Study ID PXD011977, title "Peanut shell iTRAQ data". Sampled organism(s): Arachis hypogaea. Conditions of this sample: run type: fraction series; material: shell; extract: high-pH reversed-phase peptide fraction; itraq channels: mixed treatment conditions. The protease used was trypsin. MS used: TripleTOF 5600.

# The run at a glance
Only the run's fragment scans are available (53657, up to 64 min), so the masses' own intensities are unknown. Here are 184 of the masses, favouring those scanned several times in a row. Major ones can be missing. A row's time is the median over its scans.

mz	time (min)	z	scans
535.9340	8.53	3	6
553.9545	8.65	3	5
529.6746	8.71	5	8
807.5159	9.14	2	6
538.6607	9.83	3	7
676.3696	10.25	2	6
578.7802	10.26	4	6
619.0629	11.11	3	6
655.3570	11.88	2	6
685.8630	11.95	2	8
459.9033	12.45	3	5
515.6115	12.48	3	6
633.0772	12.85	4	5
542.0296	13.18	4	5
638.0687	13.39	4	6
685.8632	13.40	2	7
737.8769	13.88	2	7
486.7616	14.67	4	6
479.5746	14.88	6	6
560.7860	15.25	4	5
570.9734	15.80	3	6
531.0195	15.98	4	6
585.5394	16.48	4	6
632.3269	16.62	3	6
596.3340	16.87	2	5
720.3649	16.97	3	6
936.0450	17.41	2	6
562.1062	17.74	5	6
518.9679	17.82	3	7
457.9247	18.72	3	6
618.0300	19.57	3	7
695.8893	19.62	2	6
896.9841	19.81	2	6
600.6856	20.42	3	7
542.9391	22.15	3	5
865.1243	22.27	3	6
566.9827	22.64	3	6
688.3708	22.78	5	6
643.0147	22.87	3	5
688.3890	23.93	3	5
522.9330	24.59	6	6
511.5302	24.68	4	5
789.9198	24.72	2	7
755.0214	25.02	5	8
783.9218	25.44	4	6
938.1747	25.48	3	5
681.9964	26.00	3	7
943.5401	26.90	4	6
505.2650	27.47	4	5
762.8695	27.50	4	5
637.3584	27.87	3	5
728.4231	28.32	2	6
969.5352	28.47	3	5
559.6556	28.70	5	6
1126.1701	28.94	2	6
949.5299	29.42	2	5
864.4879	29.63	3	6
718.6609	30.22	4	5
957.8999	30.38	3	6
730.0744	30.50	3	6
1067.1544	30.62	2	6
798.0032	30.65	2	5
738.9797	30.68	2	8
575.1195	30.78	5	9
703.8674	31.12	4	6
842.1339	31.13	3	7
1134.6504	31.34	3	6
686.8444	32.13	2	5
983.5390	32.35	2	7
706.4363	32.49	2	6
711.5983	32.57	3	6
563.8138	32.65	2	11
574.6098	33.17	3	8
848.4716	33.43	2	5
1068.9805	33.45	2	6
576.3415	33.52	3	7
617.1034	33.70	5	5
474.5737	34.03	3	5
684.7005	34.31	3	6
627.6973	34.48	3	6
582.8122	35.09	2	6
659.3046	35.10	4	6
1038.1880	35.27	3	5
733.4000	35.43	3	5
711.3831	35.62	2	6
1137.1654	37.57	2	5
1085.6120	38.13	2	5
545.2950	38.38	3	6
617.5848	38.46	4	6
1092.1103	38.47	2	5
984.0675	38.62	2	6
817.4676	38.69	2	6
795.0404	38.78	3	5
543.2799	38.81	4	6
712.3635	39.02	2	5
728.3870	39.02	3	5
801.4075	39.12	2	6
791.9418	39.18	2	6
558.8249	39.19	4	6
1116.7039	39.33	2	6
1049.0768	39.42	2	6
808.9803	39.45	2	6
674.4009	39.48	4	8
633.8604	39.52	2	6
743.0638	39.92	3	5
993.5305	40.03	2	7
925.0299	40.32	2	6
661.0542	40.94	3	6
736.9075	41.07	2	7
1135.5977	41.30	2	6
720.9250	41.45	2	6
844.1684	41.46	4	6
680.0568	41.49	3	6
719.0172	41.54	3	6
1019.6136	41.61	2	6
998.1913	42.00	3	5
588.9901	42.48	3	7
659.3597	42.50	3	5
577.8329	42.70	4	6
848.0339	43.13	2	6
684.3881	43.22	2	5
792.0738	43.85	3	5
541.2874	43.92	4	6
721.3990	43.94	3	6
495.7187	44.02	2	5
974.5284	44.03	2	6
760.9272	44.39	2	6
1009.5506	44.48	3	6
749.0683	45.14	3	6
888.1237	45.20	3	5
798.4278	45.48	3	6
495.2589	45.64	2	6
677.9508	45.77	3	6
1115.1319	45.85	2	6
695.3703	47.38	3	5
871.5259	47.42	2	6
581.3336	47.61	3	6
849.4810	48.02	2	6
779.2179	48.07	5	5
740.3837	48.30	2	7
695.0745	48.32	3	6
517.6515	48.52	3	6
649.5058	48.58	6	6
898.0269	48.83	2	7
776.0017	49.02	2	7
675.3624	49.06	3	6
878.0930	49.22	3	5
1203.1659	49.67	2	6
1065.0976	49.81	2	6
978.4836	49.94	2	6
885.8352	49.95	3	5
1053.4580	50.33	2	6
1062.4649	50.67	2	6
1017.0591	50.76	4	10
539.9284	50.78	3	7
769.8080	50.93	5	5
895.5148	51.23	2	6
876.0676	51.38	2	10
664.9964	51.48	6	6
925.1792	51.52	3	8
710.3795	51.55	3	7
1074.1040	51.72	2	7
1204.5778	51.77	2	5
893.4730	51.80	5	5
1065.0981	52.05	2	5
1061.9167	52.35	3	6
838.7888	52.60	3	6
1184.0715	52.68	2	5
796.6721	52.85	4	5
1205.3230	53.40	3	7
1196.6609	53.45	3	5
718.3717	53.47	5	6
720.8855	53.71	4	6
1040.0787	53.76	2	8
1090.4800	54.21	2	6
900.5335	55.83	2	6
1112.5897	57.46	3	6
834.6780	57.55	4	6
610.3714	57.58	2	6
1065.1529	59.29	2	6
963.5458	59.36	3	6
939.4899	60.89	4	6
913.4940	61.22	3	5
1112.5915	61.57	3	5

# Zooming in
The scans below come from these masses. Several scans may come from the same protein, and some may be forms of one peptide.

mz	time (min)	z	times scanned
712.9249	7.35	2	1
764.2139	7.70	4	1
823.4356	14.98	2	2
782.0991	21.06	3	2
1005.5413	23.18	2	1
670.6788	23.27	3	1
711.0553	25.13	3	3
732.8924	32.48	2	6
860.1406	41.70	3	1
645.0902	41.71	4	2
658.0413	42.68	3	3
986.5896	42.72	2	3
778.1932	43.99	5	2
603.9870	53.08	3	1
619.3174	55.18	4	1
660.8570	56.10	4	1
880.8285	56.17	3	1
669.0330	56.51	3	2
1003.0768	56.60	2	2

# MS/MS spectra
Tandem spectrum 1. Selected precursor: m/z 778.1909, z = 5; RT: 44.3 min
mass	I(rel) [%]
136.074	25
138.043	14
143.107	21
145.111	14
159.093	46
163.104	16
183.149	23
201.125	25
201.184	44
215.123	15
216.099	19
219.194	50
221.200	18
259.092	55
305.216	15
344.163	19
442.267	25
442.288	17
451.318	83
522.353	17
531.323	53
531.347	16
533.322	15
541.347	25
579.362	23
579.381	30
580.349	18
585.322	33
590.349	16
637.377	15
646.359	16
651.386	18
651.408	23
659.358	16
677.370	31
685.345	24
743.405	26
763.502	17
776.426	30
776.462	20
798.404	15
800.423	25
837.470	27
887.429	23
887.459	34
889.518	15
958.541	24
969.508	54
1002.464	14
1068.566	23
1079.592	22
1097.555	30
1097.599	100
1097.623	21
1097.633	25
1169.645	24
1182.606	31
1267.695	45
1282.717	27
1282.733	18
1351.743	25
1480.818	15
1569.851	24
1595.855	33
Top hit: [iTRAQ8plex]-HAGDLGNVNVGDDGTVSFSISDSQIPLSGPN[Deamidated]SIVGR - 90%
Source protein: Superoxide dismutase [Cu-Zn] (Ahy_A06g027455, A0A445CNQ2)
Ion assignments: 442.267 (b1) | 531.323 (y5) | 646.359 (y6) | 685.345 (b4) | 743.405 (y7) | 800.423 (y8) | 887.459 (y9) | 969.508 (b7) | 1068.566 (b8) | 1079.592 (y11-18) | 1097.599 (y11) | 1182.606 (b9)

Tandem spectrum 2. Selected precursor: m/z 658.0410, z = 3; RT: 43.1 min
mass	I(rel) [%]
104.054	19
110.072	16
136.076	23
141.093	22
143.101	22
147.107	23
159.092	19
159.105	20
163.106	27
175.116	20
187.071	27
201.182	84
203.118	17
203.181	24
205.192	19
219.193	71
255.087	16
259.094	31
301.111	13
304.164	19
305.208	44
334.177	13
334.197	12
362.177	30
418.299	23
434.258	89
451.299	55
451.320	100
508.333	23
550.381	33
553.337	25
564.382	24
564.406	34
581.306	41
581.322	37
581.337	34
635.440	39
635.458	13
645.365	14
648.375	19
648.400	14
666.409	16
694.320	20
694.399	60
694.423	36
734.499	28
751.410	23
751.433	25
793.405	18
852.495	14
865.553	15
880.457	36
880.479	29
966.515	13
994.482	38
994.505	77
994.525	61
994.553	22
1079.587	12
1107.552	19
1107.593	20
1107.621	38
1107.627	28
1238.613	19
Top hit: [iTRAQ8plex]-EFIGENLMVAIK[iTRAQ8plex] - 99%
Source protein: GS catalytic domain-containing protein (Ahy_A02g005534, A0A445E722)
Ion assignments: 104.054 (immonium M) | 434.258 (b1) | 451.320 (y1) | 553.337 (a2) | 564.406 (y2) | 581.322 (b2) | 635.440 (y3) | 666.409 (a3) | 694.399 (b3) | 734.499 (y4) | 751.433 (b4) | 865.553 (y5) | 880.479 (b5) | 994.505 (b6) | 1107.593 (b7)

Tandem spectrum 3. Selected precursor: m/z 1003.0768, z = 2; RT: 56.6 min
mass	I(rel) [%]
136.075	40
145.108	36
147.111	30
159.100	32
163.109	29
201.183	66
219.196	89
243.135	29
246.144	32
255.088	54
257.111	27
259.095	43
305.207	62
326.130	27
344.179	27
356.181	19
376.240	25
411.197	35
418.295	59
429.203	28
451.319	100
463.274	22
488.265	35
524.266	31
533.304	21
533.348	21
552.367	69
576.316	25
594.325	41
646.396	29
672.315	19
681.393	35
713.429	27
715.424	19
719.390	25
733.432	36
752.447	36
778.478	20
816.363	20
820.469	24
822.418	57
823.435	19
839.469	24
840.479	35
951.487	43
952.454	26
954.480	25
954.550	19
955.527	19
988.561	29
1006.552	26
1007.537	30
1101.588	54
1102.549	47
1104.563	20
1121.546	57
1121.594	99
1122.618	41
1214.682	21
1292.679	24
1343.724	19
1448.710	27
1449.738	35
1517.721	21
Top hit: [iTRAQ8plex]-ASMLDEIIDYVK[iTRAQ8plex] - 99%
Source protein: BHLH domain-containing protein (Ahy_B01g055206, A0A445AVM4)
Ion assignments: 136.075 (immonium Y) | 451.319 (y1) | 463.274 (b2) | 576.316 (b3-18) | 594.325 (b3) | 822.418 (b5) | 951.487 (b6) | 1292.679 (b9)

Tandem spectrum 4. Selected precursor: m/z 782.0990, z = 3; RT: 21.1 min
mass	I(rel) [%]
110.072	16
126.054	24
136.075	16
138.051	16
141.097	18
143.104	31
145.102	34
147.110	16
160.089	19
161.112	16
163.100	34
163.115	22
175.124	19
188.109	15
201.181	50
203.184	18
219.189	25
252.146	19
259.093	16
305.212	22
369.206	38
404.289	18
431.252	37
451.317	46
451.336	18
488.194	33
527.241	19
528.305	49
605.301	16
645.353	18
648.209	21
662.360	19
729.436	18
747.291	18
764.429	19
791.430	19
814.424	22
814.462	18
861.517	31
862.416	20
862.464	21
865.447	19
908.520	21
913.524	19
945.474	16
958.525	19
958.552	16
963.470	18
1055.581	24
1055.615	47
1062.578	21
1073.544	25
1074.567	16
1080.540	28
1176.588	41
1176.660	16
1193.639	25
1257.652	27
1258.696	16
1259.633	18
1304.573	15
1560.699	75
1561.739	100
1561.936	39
Top hit: [iTRAQ8plex]-VEEAETVNIPPPPTDK[iTRAQ8plex] - 90%
Source protein: NAD(P)-binding domain-containing protein (Ahy_B10g104655, A0A444X673)
Ion assignments: 305.212 (whole tag) | 431.252 (y5^2) | 451.317 (y1) | 528.305 (y7^2) | 662.360 (b3) | 945.474 (b6-18) | 958.552 (y6) | 1055.615 (y7) | 1062.578 (b7) | 1176.588 (b8)

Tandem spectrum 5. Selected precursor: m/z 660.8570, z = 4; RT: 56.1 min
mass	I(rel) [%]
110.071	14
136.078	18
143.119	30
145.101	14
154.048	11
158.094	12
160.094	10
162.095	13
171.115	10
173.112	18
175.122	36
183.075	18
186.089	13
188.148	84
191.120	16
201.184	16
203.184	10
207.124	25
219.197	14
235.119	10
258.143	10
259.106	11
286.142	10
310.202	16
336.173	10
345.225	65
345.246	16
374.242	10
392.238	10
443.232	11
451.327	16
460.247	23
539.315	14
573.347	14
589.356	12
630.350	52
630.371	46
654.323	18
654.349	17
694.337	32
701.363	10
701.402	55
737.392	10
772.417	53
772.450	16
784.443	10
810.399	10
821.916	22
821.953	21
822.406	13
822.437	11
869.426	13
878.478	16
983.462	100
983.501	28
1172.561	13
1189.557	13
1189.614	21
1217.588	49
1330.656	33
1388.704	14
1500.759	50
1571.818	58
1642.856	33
Top hit: [iTRAQ8plex]-SFDGSANPHLGLAAIIAAGIDGLR - 99%
Source protein: GS catalytic domain-containing protein (Ahy_A02g005534, A0A445E722)
Ion assignments: 110.071 (immonium H) | 158.094 (y1-17) | 173.112 (y3^2) | 175.122 (y1) | 207.124 (internal PH-28) | 235.119 (internal PH) | 345.225 (y3) | 392.238 (b1) | 443.232 (y4-17) | 460.247 (y4) | 539.315 (b2) | 630.350 (y6) | 654.349 (b3) | 694.337 (b11^2) | 701.402 (y7) | 772.417 (y8) | 772.450 (y16-17^2) | 821.916 (b14^2) | 869.426 (b6) | 878.478 (b15^2) | 983.462 (b7) | 1217.588 (b9) | 1330.656 (b10) | 1500.759 (b12) | 1571.818 (b13) | 1642.856 (b14)

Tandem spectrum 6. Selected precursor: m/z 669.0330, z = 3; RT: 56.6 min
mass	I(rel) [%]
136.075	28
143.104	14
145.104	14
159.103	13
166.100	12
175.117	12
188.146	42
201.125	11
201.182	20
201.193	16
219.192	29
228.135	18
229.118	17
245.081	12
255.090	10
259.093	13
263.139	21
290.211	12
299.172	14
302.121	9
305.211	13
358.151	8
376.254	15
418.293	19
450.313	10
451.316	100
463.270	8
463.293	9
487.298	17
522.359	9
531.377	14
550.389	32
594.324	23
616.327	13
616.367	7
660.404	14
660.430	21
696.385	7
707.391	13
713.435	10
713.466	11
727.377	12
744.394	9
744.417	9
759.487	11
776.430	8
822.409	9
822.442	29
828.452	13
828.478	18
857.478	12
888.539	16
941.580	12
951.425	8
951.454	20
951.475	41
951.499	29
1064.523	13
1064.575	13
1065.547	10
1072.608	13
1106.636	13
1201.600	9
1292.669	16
The same neutral mass as scan 3, at another charge and at about the same time. Recurring here: scan 3's b3, b6, b9 and y1.
Top hit: [iTRAQ8plex]-ASMLDEIIDYVK[iTRAQ8plex] - 99%
Source protein: BHLH domain-containing protein (Ahy_B01g055206, A0A445AVM4)
Ion assignments: 136.075 (immonium Y) | 305.211 (whole tag) | 376.254 (b1) | 451.316 (y1) | 550.389 (y2) | 594.324 (b3) | 822.442 (b5) | 828.478 (y4) | 951.475 (b6) | 1064.575 (b7) | 1292.669 (b9)

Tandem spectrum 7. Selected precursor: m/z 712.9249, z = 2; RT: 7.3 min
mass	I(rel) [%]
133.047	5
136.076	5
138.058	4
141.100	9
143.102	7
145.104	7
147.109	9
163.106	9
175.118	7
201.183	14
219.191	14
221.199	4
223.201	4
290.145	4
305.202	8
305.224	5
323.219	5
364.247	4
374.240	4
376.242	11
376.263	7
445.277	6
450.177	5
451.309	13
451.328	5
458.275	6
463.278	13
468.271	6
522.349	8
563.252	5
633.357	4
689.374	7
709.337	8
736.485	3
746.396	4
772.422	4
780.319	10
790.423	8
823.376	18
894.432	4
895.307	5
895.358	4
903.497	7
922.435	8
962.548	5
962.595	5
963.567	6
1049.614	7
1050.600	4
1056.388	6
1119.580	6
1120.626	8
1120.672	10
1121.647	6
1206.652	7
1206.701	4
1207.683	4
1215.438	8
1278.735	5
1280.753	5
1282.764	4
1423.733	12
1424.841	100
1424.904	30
Top hit: [iTRAQ8plex]-ASPETIAK[iTRAQ8plex] - 90%
Source protein: fructose-bisphosphate aldolase (Ahy_B02g060331, A0A445AID0)
Ion assignments: 445.277 (b2-18) | 463.278 (b2) | 522.349 (y2) | 689.374 (b4) | 736.485 (y4) | 772.422 (b5-18) | 790.423 (b5) | 903.497 (b6) | 962.595 (y6) | 1049.614 (y7)

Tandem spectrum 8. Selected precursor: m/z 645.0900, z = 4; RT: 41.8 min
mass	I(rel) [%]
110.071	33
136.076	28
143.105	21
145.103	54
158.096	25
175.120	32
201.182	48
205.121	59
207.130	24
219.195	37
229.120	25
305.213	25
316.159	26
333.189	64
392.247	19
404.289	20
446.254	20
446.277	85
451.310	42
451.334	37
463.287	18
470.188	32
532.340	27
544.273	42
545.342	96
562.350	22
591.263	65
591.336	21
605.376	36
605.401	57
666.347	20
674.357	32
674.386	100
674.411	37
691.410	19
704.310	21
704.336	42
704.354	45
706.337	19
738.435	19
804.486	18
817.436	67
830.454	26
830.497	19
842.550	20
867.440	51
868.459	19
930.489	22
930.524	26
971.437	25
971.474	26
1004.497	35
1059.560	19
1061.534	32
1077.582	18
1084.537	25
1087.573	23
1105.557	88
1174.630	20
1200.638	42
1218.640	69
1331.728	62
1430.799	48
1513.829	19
Top hit: [iTRAQ8plex]-SAQFEHTLLVTDTGVEVLTGR - 99%
Source protein: Methionine aminopeptidase (Ahy_A02g005431, A0A445E755)
Ion assignments: 110.071 (immonium H) | 175.120 (y1) | 229.120 (internal VE) | 305.213 (whole tag) | 316.159 (y3-17) | 333.189 (y3) | 392.247 (b1) | 446.277 (y4) | 463.287 (b2) | 544.273 (b7-18^2) | 545.342 (y5) | 591.336 (b3) | 674.386 (y6) | 867.440 (b5) | 1004.497 (b6) | 1105.557 (b7) | 1200.638 (b8-18) | 1218.640 (b8) | 1331.728 (b9) | 1430.799 (b10) | 1513.829 (b11-18)

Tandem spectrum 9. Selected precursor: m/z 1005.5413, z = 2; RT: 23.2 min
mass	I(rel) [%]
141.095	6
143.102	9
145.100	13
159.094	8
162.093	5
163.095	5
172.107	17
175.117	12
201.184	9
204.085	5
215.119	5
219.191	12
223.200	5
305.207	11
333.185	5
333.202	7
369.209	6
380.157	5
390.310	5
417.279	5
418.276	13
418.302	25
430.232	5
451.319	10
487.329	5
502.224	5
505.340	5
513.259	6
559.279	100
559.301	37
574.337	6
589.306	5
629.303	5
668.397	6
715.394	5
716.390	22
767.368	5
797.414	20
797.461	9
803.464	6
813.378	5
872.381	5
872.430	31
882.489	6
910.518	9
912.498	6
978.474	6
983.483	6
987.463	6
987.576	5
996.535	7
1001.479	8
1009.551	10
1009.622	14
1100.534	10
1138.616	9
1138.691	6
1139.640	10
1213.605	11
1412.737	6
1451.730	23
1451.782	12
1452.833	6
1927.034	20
Top hit: [iTRAQ8plex]-ISYEIVEPTDPETGR - 99%
Source protein: UDENN domain-containing protein (Ahy_A01g001697, A0A445EPJ9)
Ion assignments: 175.117 (y1) | 333.185 (y3) | 418.302 (b1) | 559.279 (y5) | 668.397 (b3) | 910.518 (b5) | 996.535 (p-18^2) | 1100.534 (y10) | 1138.616 (b7) | 1213.605 (y11) | 1451.782 (b10)

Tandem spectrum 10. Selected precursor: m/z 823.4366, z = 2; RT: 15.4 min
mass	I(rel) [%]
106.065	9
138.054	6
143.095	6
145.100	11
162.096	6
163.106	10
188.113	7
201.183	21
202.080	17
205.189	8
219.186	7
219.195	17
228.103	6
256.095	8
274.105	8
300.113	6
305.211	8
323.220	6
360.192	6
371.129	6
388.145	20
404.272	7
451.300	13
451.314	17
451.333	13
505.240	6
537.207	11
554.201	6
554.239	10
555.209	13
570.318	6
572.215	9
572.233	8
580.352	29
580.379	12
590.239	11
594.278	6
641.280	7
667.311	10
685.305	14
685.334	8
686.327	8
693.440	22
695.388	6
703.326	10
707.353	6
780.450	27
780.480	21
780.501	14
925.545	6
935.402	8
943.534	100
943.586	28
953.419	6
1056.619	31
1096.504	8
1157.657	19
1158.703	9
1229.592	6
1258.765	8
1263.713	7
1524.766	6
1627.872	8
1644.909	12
Top hit: NSADTTIYSIEK[iTRAQ8plex] - 99%
Source protein: Heat shock 70 kDa protein, mitochondrial (Ahy_A10g050887, A0A445BAR6)
Ion assignments: 202.080 (b2) | 256.095 (b3-17) | 305.211 (whole tag) | 388.145 (b4) | 451.314 (y1) | 572.233 (b6-18) | 580.352 (y2) | 590.239 (b6) | 685.305 (b7-18) | 693.440 (y3) | 703.326 (b7) | 780.480 (y4) | 935.402 (b9-18) | 943.534 (y5) | 953.419 (b9) | 1056.619 (y6) | 1157.657 (y7)

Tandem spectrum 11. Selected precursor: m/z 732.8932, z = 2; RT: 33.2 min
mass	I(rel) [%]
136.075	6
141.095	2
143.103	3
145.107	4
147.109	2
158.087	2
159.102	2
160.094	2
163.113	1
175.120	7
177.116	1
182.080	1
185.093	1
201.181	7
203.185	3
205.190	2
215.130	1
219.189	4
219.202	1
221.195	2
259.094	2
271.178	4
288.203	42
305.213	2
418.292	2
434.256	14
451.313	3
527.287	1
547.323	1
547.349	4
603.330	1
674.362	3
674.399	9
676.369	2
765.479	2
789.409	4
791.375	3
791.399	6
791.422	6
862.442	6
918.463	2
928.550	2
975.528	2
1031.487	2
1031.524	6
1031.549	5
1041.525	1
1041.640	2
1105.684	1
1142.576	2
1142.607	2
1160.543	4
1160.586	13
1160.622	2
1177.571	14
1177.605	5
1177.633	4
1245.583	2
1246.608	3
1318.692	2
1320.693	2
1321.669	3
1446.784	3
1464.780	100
Top hit: [iTRAQ8plex]-EIEDAISDLR - 99%
Source protein: Heat shock 70 kDa protein, mitochondrial (Ahy_A10g050887, A0A445BAR6)
Ion assignments: 175.120 (y1) | 271.178 (y2-17) | 288.203 (y2) | 305.213 (whole tag) | 434.256 (b1) | 547.349 (b2) | 676.369 (b3) | 789.409 (y7) | 791.399 (b4) | 862.442 (b5) | 918.463 (y8) | 975.528 (b6) | 1031.549 (y9) | 1177.605 (b8) | 1464.780 (p)

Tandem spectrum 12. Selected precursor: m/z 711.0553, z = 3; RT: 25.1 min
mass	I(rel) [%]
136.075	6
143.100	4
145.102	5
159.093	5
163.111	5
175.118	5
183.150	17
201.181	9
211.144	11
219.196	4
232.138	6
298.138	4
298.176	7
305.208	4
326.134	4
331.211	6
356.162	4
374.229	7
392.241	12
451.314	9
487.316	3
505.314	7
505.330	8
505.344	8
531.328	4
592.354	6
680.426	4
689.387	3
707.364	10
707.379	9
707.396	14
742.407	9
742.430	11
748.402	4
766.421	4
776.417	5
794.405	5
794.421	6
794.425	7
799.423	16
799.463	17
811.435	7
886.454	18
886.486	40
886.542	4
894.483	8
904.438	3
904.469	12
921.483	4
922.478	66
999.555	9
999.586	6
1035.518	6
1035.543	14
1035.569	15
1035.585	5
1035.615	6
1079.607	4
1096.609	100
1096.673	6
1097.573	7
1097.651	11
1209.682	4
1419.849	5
Top hit: [iTRAQ8plex]-SISDSQIPLSGPNSIVGR - 99%
Source protein: Superoxide dismutase [Cu-Zn] (Ahy_A06g027455, A0A445CNQ2)
Ion assignments: 175.118 (y1) | 183.150 (internal IP-28) | 211.144 (internal IP) | 232.138 (y2) | 298.176 (internal PLS) | 331.211 (y3) | 392.241 (b1) | 487.316 (b2-18) | 505.330 (b2) | 531.328 (y5) | 592.354 (b3) | 689.387 (b4-18) | 707.396 (b4) | 742.430 (y7) | 766.421 (a5) | 776.417 (b5-18) | 794.421 (b5) | 886.486 (y9) | 894.483 (a6) | 904.469 (b6-18) | 922.478 (b6) | 999.555 (y10) | 1035.569 (b7) | 1096.609 (y11) | 1209.682 (y12)

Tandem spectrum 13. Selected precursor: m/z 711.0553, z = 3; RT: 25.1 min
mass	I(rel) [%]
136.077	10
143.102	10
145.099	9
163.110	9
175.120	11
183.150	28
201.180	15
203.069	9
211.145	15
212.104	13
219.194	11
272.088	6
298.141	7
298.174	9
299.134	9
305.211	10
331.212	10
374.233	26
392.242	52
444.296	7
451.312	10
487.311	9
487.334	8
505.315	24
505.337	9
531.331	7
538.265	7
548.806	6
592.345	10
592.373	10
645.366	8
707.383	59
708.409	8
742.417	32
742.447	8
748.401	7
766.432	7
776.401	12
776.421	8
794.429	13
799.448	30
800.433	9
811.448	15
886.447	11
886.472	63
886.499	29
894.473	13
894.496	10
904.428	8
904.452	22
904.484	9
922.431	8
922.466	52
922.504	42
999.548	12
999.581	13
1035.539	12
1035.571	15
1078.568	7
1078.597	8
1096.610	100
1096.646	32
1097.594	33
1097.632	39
The same precursor as scan 12 and at about the same time. The peaks in common include scan 12's b7, y1, y3, y5, y7, y9, y10 and y11.
Top hit: [iTRAQ8plex]-SISDSQIPLSGPNSIVGR - 99%
Source protein: Superoxide dismutase [Cu-Zn] (Ahy_A06g027455, A0A445CNQ2)
Ion assignments: 175.120 (y1) | 183.150 (internal IP-28) | 211.145 (internal IP) | 212.104 (internal PN) | 298.174 (internal PLS) | 299.134 (internal PNS) | 305.211 (whole tag) | 331.212 (y3) | 392.242 (b1) | 444.296 (y4) | 487.311 (b2-18) | 505.337 (b2) | 531.331 (y5) | 548.806 (y11^2) | 645.366 (y6) | 707.383 (b4) | 742.417 (y7) | 776.401 (b5-18) | 794.429 (b5) | 799.448 (y8) | 886.472 (y9) | 904.452 (b6-18) | 922.466 (b6) | 999.548 (y10) | 1035.571 (b7) | 1078.597 (y11-18) | 1096.610 (y11)

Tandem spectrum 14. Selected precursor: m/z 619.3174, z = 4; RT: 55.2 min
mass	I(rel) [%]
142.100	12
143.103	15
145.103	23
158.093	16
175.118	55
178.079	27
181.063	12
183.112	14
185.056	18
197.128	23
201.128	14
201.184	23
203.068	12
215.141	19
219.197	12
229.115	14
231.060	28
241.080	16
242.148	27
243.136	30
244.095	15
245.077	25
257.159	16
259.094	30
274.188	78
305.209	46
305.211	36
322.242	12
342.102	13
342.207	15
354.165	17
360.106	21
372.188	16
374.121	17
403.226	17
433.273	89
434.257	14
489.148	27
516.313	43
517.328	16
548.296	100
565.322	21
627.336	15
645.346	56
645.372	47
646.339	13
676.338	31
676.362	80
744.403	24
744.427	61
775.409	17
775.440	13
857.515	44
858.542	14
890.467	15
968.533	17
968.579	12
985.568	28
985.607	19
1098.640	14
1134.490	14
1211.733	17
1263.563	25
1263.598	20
Top hit: [iTRAQ8plex]-QDQVDDEELLQLVELEVR - 99%
Source protein: Elongation factor Tu (Ahy_B03g068713, A0A445AB33)
Ion assignments: 158.093 (y1-17) | 175.118 (y1) | 203.068 (internal DD-28) | 215.141 (internal EL-28) | 231.060 (internal DD) | 241.080 (internal EE-18) | 242.148 (internal LQ) | 243.136 (internal EL) | 245.077 (internal DE) | 257.159 (y2-17) | 259.094 (internal EE) | 274.188 (y2) | 305.211 (whole tag) | 360.106 (internal DDE) | 374.121 (internal DEE) | 403.226 (y3) | 433.273 (b1) | 489.148 (internal DDEE) | 516.313 (y4) | 548.296 (b2) | 627.336 (y5-18) | 645.346 (y5) | 676.362 (b3) | 744.427 (y6) | 775.440 (b4) | 857.515 (y7) | 890.467 (b5) | 968.533 (y8-17) | 985.568 (y8) | 1098.640 (y9) | 1211.733 (y10) | 1263.563 (b8)

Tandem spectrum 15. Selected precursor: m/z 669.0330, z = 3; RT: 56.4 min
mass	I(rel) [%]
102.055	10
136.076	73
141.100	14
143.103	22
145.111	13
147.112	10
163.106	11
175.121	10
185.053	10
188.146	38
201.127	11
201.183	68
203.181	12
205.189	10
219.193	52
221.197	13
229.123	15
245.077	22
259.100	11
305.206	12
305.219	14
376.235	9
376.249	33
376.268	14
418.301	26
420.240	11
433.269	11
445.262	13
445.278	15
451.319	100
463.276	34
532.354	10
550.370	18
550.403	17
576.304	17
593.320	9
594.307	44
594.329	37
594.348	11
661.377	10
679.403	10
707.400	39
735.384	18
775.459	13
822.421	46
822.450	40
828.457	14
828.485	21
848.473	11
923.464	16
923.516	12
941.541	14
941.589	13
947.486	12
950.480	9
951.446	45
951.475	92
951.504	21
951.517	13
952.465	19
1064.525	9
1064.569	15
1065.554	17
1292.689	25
Same precursor as scan 6 and at about the same time. Recurring here: that scan's b1, b3, b6, b7, b9, y1 and y4.
Top hit: [iTRAQ8plex]-ASMLDEIIDYVK[iTRAQ8plex] - 99%
Source protein: BHLH domain-containing protein (Ahy_B01g055206, A0A445AVM4)
Ion assignments: 102.055 (immonium E) | 136.076 (immonium Y) | 376.249 (b1) | 445.278 (b2-18) | 451.319 (y1) | 463.276 (b2) | 576.304 (b3-18) | 594.329 (b3) | 707.400 (b4) | 822.421 (b5) | 828.485 (y4) | 951.475 (b6) | 1064.569 (b7) | 1292.689 (b9)

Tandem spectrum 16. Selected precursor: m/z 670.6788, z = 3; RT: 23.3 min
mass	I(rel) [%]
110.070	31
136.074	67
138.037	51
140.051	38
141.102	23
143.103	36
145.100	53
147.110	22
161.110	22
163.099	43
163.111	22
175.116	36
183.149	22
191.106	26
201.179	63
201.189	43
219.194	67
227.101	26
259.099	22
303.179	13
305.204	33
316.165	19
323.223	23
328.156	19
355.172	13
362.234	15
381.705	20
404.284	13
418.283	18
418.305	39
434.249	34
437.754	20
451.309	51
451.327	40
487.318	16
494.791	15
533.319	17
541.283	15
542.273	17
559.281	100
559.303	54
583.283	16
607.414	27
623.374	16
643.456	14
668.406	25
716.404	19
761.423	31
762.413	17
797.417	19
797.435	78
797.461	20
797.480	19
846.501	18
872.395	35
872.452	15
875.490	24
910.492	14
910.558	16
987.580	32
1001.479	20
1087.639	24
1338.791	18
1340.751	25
Same neutral mass as scan 9, at another charge and at about the same time. Recurring here: that scan's b1, y1 and y5.
Top hit: [iTRAQ8plex]-ISYEIVEPTDPETGR - 90%
Source protein: UDENN domain-containing protein (Ahy_A01g001697, A0A445EPJ9)
Ion assignments: 136.074 (immonium Y) | 175.116 (y1) | 316.165 (y3-17) | 418.305 (b1) | 487.318 (b2-18) | 541.283 (y5-18) | 559.281 (y5) | 797.435 (b4) | 872.395 (y8)

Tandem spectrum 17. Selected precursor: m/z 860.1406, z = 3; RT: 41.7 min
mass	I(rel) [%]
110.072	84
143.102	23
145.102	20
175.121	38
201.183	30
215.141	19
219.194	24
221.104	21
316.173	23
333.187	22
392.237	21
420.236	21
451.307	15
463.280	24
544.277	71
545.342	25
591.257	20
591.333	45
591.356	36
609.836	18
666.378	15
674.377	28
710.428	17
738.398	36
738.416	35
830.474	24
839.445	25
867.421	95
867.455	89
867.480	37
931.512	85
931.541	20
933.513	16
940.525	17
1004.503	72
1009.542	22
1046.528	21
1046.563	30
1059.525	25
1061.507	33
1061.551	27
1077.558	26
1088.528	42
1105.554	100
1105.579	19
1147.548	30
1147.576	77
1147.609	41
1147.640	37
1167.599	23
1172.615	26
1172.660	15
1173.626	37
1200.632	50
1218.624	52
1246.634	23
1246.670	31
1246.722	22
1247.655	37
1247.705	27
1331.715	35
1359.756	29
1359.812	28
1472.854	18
Top hit: [iTRAQ8plex]-SAQFEHTLLVTDTGVEVLTGR via the M+1 peak - 99%
Source protein: Methionine aminopeptidase (Ahy_A02g005431, A0A445E755)
Ion assignments: 110.072 (immonium H) | 175.121 (y1) | 215.141 (internal TL) | 333.187 (y3) | 463.280 (b2) | 544.277 (b7-18^2) | 545.342 (y5) | 591.333 (b3) | 609.836 (b8^2) | 666.378 (b9^2) | 674.377 (y6) | 738.416 (b4) | 830.474 (y8) | 867.455 (b5) | 931.512 (y9) | 1004.503 (b6) | 1046.563 (y10) | 1077.558 (a7) | 1088.528 (b7-17) | 1105.554 (b7) | 1147.609 (y11) | 1173.626 (b19^2) | 1200.632 (b8-18) | 1218.624 (b8) | 1246.670 (y12) | 1331.715 (b9) | 1359.756 (y13) | 1472.854 (y14)

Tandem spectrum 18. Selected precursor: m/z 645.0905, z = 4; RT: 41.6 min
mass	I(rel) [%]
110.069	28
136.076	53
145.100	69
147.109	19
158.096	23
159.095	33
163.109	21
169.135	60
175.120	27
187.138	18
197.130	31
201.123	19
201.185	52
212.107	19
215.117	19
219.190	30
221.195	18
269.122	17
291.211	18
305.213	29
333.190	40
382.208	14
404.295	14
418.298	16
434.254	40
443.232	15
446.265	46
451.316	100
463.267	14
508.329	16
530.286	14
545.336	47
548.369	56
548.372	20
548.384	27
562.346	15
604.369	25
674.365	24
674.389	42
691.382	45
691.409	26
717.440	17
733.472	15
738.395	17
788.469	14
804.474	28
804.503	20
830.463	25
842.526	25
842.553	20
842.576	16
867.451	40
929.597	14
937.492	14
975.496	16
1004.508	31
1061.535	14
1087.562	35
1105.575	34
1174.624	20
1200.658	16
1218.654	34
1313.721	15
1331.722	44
Same precursor as scan 8 and at about the same time. The peaks in common include that scan's b7, b8, b9, y1, y3, y4, y5 and y6.
Top hit: [iTRAQ8plex]-SAQFEHTLLVTDTGVEVLTGR - 99%
Source protein: Methionine aminopeptidase (Ahy_A02g005431, A0A445E755)
Ion assignments: 110.069 (immonium H) | 175.120 (y1) | 215.117 (y2-17) | 305.213 (whole tag) | 333.190 (y3) | 446.265 (y4) | 545.336 (y5) | 674.389 (y6) | 738.395 (b4) | 830.463 (y8) | 867.451 (b5) | 1004.508 (b6) | 1087.562 (b7-18) | 1105.575 (b7) | 1218.654 (b8) | 1313.721 (b9-18) | 1331.722 (b9)

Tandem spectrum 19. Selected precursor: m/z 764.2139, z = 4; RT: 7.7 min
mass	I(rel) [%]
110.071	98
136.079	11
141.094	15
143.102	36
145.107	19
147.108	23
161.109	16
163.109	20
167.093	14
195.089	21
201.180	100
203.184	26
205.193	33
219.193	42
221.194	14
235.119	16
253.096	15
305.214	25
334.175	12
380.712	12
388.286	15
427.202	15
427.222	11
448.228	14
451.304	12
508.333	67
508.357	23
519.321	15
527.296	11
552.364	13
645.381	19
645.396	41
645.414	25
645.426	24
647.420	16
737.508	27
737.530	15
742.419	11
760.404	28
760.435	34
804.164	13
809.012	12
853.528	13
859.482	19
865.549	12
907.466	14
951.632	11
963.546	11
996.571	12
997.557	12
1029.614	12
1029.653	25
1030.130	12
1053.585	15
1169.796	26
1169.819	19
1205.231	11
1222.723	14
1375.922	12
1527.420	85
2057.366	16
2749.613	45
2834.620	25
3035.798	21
Top hit: [iTRAQ8plex]-K[iTRAQ8plex]K[iTRAQ8plex]PHVNIGTIGHVDHGK[iTRAQ8plex] - 99%
Source protein: Elongation factor Tu (Ahy_B03g068713, A0A445AB33)
Ion assignments: 110.071 (immonium H) | 305.214 (whole tag) | 380.712 (y4^2) | 448.228 (internal PHVN) | 508.333 (y2) | 527.296 (y7^2) | 645.396 (y3) | 737.508 (b1) | 742.419 (y4-18) | 760.435 (y4) | 809.012 (b6^2) | 859.482 (y5) | 865.549 (b7^2) | 996.571 (y6) | 1029.653 (b11^2) | 1053.585 (y7) | 1169.819 (b2) | 1205.231 (b14^2) | 1527.420 (p^2)

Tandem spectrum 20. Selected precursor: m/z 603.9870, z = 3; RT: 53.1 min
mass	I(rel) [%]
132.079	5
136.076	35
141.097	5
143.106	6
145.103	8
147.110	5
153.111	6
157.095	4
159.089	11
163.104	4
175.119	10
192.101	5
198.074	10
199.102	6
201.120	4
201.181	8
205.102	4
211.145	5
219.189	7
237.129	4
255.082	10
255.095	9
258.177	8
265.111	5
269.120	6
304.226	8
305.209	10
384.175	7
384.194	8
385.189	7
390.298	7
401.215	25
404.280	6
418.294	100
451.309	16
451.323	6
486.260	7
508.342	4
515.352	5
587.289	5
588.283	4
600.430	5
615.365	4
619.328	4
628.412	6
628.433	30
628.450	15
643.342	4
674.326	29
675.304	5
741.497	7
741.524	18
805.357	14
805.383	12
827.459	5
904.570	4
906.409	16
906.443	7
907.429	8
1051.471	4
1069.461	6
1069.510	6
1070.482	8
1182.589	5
Top hit: [iTRAQ8plex]-LPILYTMSWPER - 99%
Source protein: 1-deoxy-D-xylulose-5-phosphate reductoisomerase (Ahy_A01g001970, A0A445EQ23)
Ion assignments: 136.076 (immonium Y) | 159.089 (immonium W) | 175.119 (y1) | 211.145 (internal PI) | 305.209 (whole tag) | 384.194 (y3-17) | 390.298 (a1) | 401.215 (y3) | 418.294 (b1) | 515.352 (b2) | 587.289 (y4) | 600.430 (a3) | 628.433 (b3) | 674.326 (y5) | 741.524 (b4) | 805.357 (y6) | 904.570 (b5) | 906.409 (y7) | 1051.471 (y8-18) | 1069.461 (y8)

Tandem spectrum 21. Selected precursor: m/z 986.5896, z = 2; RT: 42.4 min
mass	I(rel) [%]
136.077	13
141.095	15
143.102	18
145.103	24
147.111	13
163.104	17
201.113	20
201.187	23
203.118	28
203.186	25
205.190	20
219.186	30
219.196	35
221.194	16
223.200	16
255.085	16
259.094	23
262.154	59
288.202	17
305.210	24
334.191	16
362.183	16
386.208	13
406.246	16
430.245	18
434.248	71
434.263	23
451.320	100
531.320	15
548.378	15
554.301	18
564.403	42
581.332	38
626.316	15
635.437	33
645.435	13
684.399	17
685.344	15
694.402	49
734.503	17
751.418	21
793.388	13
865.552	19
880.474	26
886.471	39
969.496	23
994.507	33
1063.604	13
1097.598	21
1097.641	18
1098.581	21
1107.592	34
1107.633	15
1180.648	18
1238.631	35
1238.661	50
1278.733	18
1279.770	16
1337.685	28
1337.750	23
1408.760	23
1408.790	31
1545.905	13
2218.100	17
Same neutral mass as scan 2, at another charge. Recurring here: scan 2's b5, b6, b7, y1, y2, y3, y4 and y5.
Top hit: [iTRAQ8plex]-EFIGENLMVAIK[iTRAQ8plex] - 99%
Source protein: GS catalytic domain-containing protein (Ahy_A02g005534, A0A445E722)
Ion assignments: 305.210 (whole tag) | 434.263 (b1) | 451.320 (y1) | 564.403 (y2) | 581.332 (b2) | 635.437 (y3) | 694.402 (b3) | 734.503 (y4) | 751.418 (b4) | 865.552 (y5) | 880.474 (b5) | 994.507 (b6) | 1107.592 (b7) | 1238.631 (b8) | 1278.733 (y9) | 1337.685 (b9) | 1408.760 (b10)

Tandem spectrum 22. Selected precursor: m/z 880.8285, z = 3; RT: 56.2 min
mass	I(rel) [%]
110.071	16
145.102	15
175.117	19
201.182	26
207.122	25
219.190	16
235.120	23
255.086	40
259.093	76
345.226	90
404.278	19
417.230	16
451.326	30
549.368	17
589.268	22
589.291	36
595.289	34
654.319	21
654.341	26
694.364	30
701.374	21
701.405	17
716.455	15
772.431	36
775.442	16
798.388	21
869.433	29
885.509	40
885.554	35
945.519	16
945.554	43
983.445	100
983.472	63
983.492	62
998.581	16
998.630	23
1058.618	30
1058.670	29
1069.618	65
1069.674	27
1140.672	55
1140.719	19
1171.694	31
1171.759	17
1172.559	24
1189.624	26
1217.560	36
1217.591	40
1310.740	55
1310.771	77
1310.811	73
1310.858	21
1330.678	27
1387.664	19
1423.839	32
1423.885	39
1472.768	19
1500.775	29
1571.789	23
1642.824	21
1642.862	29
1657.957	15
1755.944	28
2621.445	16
The same neutral mass as scan 5, at another charge and at about the same time. The peaks in common include scan 5's b10, b12, b13, b14, y1, y3, y7 and y8.
Top hit: [iTRAQ8plex]-SFDGSANPHLGLAAIIAAGIDGLR - 99%
Source protein: GS catalytic domain-containing protein (Ahy_A02g005534, A0A445E722)
Ion assignments: 110.071 (immonium H) | 175.117 (y1) | 345.226 (y3) | 654.341 (b3) | 701.405 (y7) | 772.431 (y8) | 798.388 (b5) | 869.433 (b6) | 885.509 (y9) | 983.472 (b7) | 998.581 (y10) | 1069.618 (y11) | 1140.672 (y12) | 1217.591 (b9) | 1310.771 (y14) | 1330.678 (b10) | 1387.664 (b11) | 1423.885 (y15) | 1500.775 (b12) | 1571.789 (b13) | 1642.862 (b14) | 1657.957 (y17) | 1755.944 (b15)

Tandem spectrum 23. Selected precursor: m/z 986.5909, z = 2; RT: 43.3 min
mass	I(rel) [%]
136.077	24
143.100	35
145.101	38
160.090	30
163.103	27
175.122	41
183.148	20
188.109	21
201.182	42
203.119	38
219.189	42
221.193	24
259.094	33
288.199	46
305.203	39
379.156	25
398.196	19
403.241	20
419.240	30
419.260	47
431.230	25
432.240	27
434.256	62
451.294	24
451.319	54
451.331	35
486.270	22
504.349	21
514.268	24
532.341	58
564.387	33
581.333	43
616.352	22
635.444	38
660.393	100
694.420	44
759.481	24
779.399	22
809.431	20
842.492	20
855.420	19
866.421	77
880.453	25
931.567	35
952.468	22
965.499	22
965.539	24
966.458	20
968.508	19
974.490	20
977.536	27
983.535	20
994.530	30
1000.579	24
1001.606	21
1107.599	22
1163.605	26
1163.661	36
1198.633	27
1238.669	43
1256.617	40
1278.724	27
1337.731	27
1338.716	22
Same precursor as scan 21. The peaks in common include scan 21's b1, b2, b6, b7, y1, y3 and y9.
Top hit: [iTRAQ8plex]-EFIGENLMVAIK[iTRAQ8plex] - 99%
Source protein: GS catalytic domain-containing protein (Ahy_A02g005534, A0A445E722)
Ion assignments: 434.256 (b1) | 451.319 (y1) | 581.333 (b2) | 635.444 (y3) | 694.420 (b3) | 994.530 (b6) | 1107.599 (b7) | 1238.669 (b8) | 1278.724 (y9) | 1337.731 (b9)

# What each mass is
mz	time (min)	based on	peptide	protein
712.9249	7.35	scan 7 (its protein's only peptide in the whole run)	[iTRAQ8plex]-ASPETIAK[iTRAQ8plex]	fructose-bisphosphate aldolase (A0A445AID0) (rests on one peptide)
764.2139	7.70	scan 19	[iTRAQ8plex]-K[iTRAQ8plex]K[iTRAQ8plex]PHVNIGTIGHVDHGK[iTRAQ8plex]	Elongation factor Tu (A0A445AB33)
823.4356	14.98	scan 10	NSADTTIYSIEK[iTRAQ8plex]	Heat shock 70 kDa protein, mitochondrial (A0A445BAR6)
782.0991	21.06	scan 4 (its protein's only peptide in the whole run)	[iTRAQ8plex]-VEEAETVNIPPPPTDK[iTRAQ8plex]	NAD(P)-binding domain-containing protein (A0A444X673) (rests on one peptide)
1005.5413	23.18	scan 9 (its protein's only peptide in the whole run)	[iTRAQ8plex]-ISYEIVEPTDPETGR	UDENN domain-containing protein (A0A445EPJ9) (rests on one peptide)
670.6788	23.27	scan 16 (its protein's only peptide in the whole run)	[iTRAQ8plex]-ISYEIVEPTDPETGR	UDENN domain-containing protein (A0A445EPJ9) (rests on one peptide)
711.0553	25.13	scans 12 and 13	[iTRAQ8plex]-SISDSQIPLSGPNSIVGR	Superoxide dismutase [Cu-Zn] (A0A445CNQ2)
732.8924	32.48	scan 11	[iTRAQ8plex]-EIEDAISDLR	Heat shock 70 kDa protein, mitochondrial (A0A445BAR6)
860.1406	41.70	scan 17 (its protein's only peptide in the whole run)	[iTRAQ8plex]-SAQFEHTLLVTDTGVEVLTGR via the M+1 peak	Methionine aminopeptidase (A0A445E755) (rests on one peptide)
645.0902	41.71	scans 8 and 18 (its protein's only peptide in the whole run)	[iTRAQ8plex]-SAQFEHTLLVTDTGVEVLTGR	Methionine aminopeptidase (A0A445E755) (rests on one peptide)
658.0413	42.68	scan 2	[iTRAQ8plex]-EFIGENLMVAIK[iTRAQ8plex]	GS catalytic domain-containing protein (A0A445E722)
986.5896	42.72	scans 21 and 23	[iTRAQ8plex]-EFIGENLMVAIK[iTRAQ8plex]	GS catalytic domain-containing protein (A0A445E722)
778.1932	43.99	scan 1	[iTRAQ8plex]-HAGDLGNVNVGDDGTVSFSISDSQIPLSGPN[Deamidated]SIVGR	Superoxide dismutase [Cu-Zn] (A0A445CNQ2)
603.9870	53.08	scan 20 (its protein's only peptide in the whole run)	[iTRAQ8plex]-LPILYTMSWPER	1-deoxy-D-xylulose-5-phosphate reductoisomerase (A0A445EQ23) (rests on one peptide)
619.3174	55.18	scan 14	[iTRAQ8plex]-QDQVDDEELLQLVELEVR	Elongation factor Tu (A0A445AB33)
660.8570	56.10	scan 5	[iTRAQ8plex]-SFDGSANPHLGLAAIIAAGIDGLR	GS catalytic domain-containing protein (A0A445E722)
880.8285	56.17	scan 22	[iTRAQ8plex]-SFDGSANPHLGLAAIIAAGIDGLR	GS catalytic domain-containing protein (A0A445E722)
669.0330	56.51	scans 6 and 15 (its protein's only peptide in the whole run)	[iTRAQ8plex]-ASMLDEIIDYVK[iTRAQ8plex]	BHLH domain-containing protein (A0A445AVM4) (rests on one peptide)
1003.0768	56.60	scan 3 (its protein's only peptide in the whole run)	[iTRAQ8plex]-ASMLDEIIDYVK[iTRAQ8plex]	BHLH domain-containing protein (A0A445AVM4) (rests on one peptide)

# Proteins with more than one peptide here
- Scans 1, 12 and 13: 2 peptides of Superoxide dismutase [Cu-Zn] (Ahy_A06g027455, A0A445CNQ2). These scans cover residues 79-114 of its 152 residues.
- Scans 2, 5, 21, 22 and 23: 2 peptides of GS catalytic domain-containing protein (Ahy_A02g005534, A0A445E722). These scans cover residues 730-753 and 793-804 of its 828 residues.
- Scans 10 and 11: 2 peptides of Heat shock 70 kDa protein, mitochondrial (Ahy_A10g050887, A0A445BAR6). These scans cover residues 577-588 and 604-613 of its 1949 residues.
- Scans 14 and 19: 2 peptides of Elongation factor Tu (Ahy_B03g068713, A0A445AB33). These scans cover residues 89-105 and 218-235 of its 489 residues.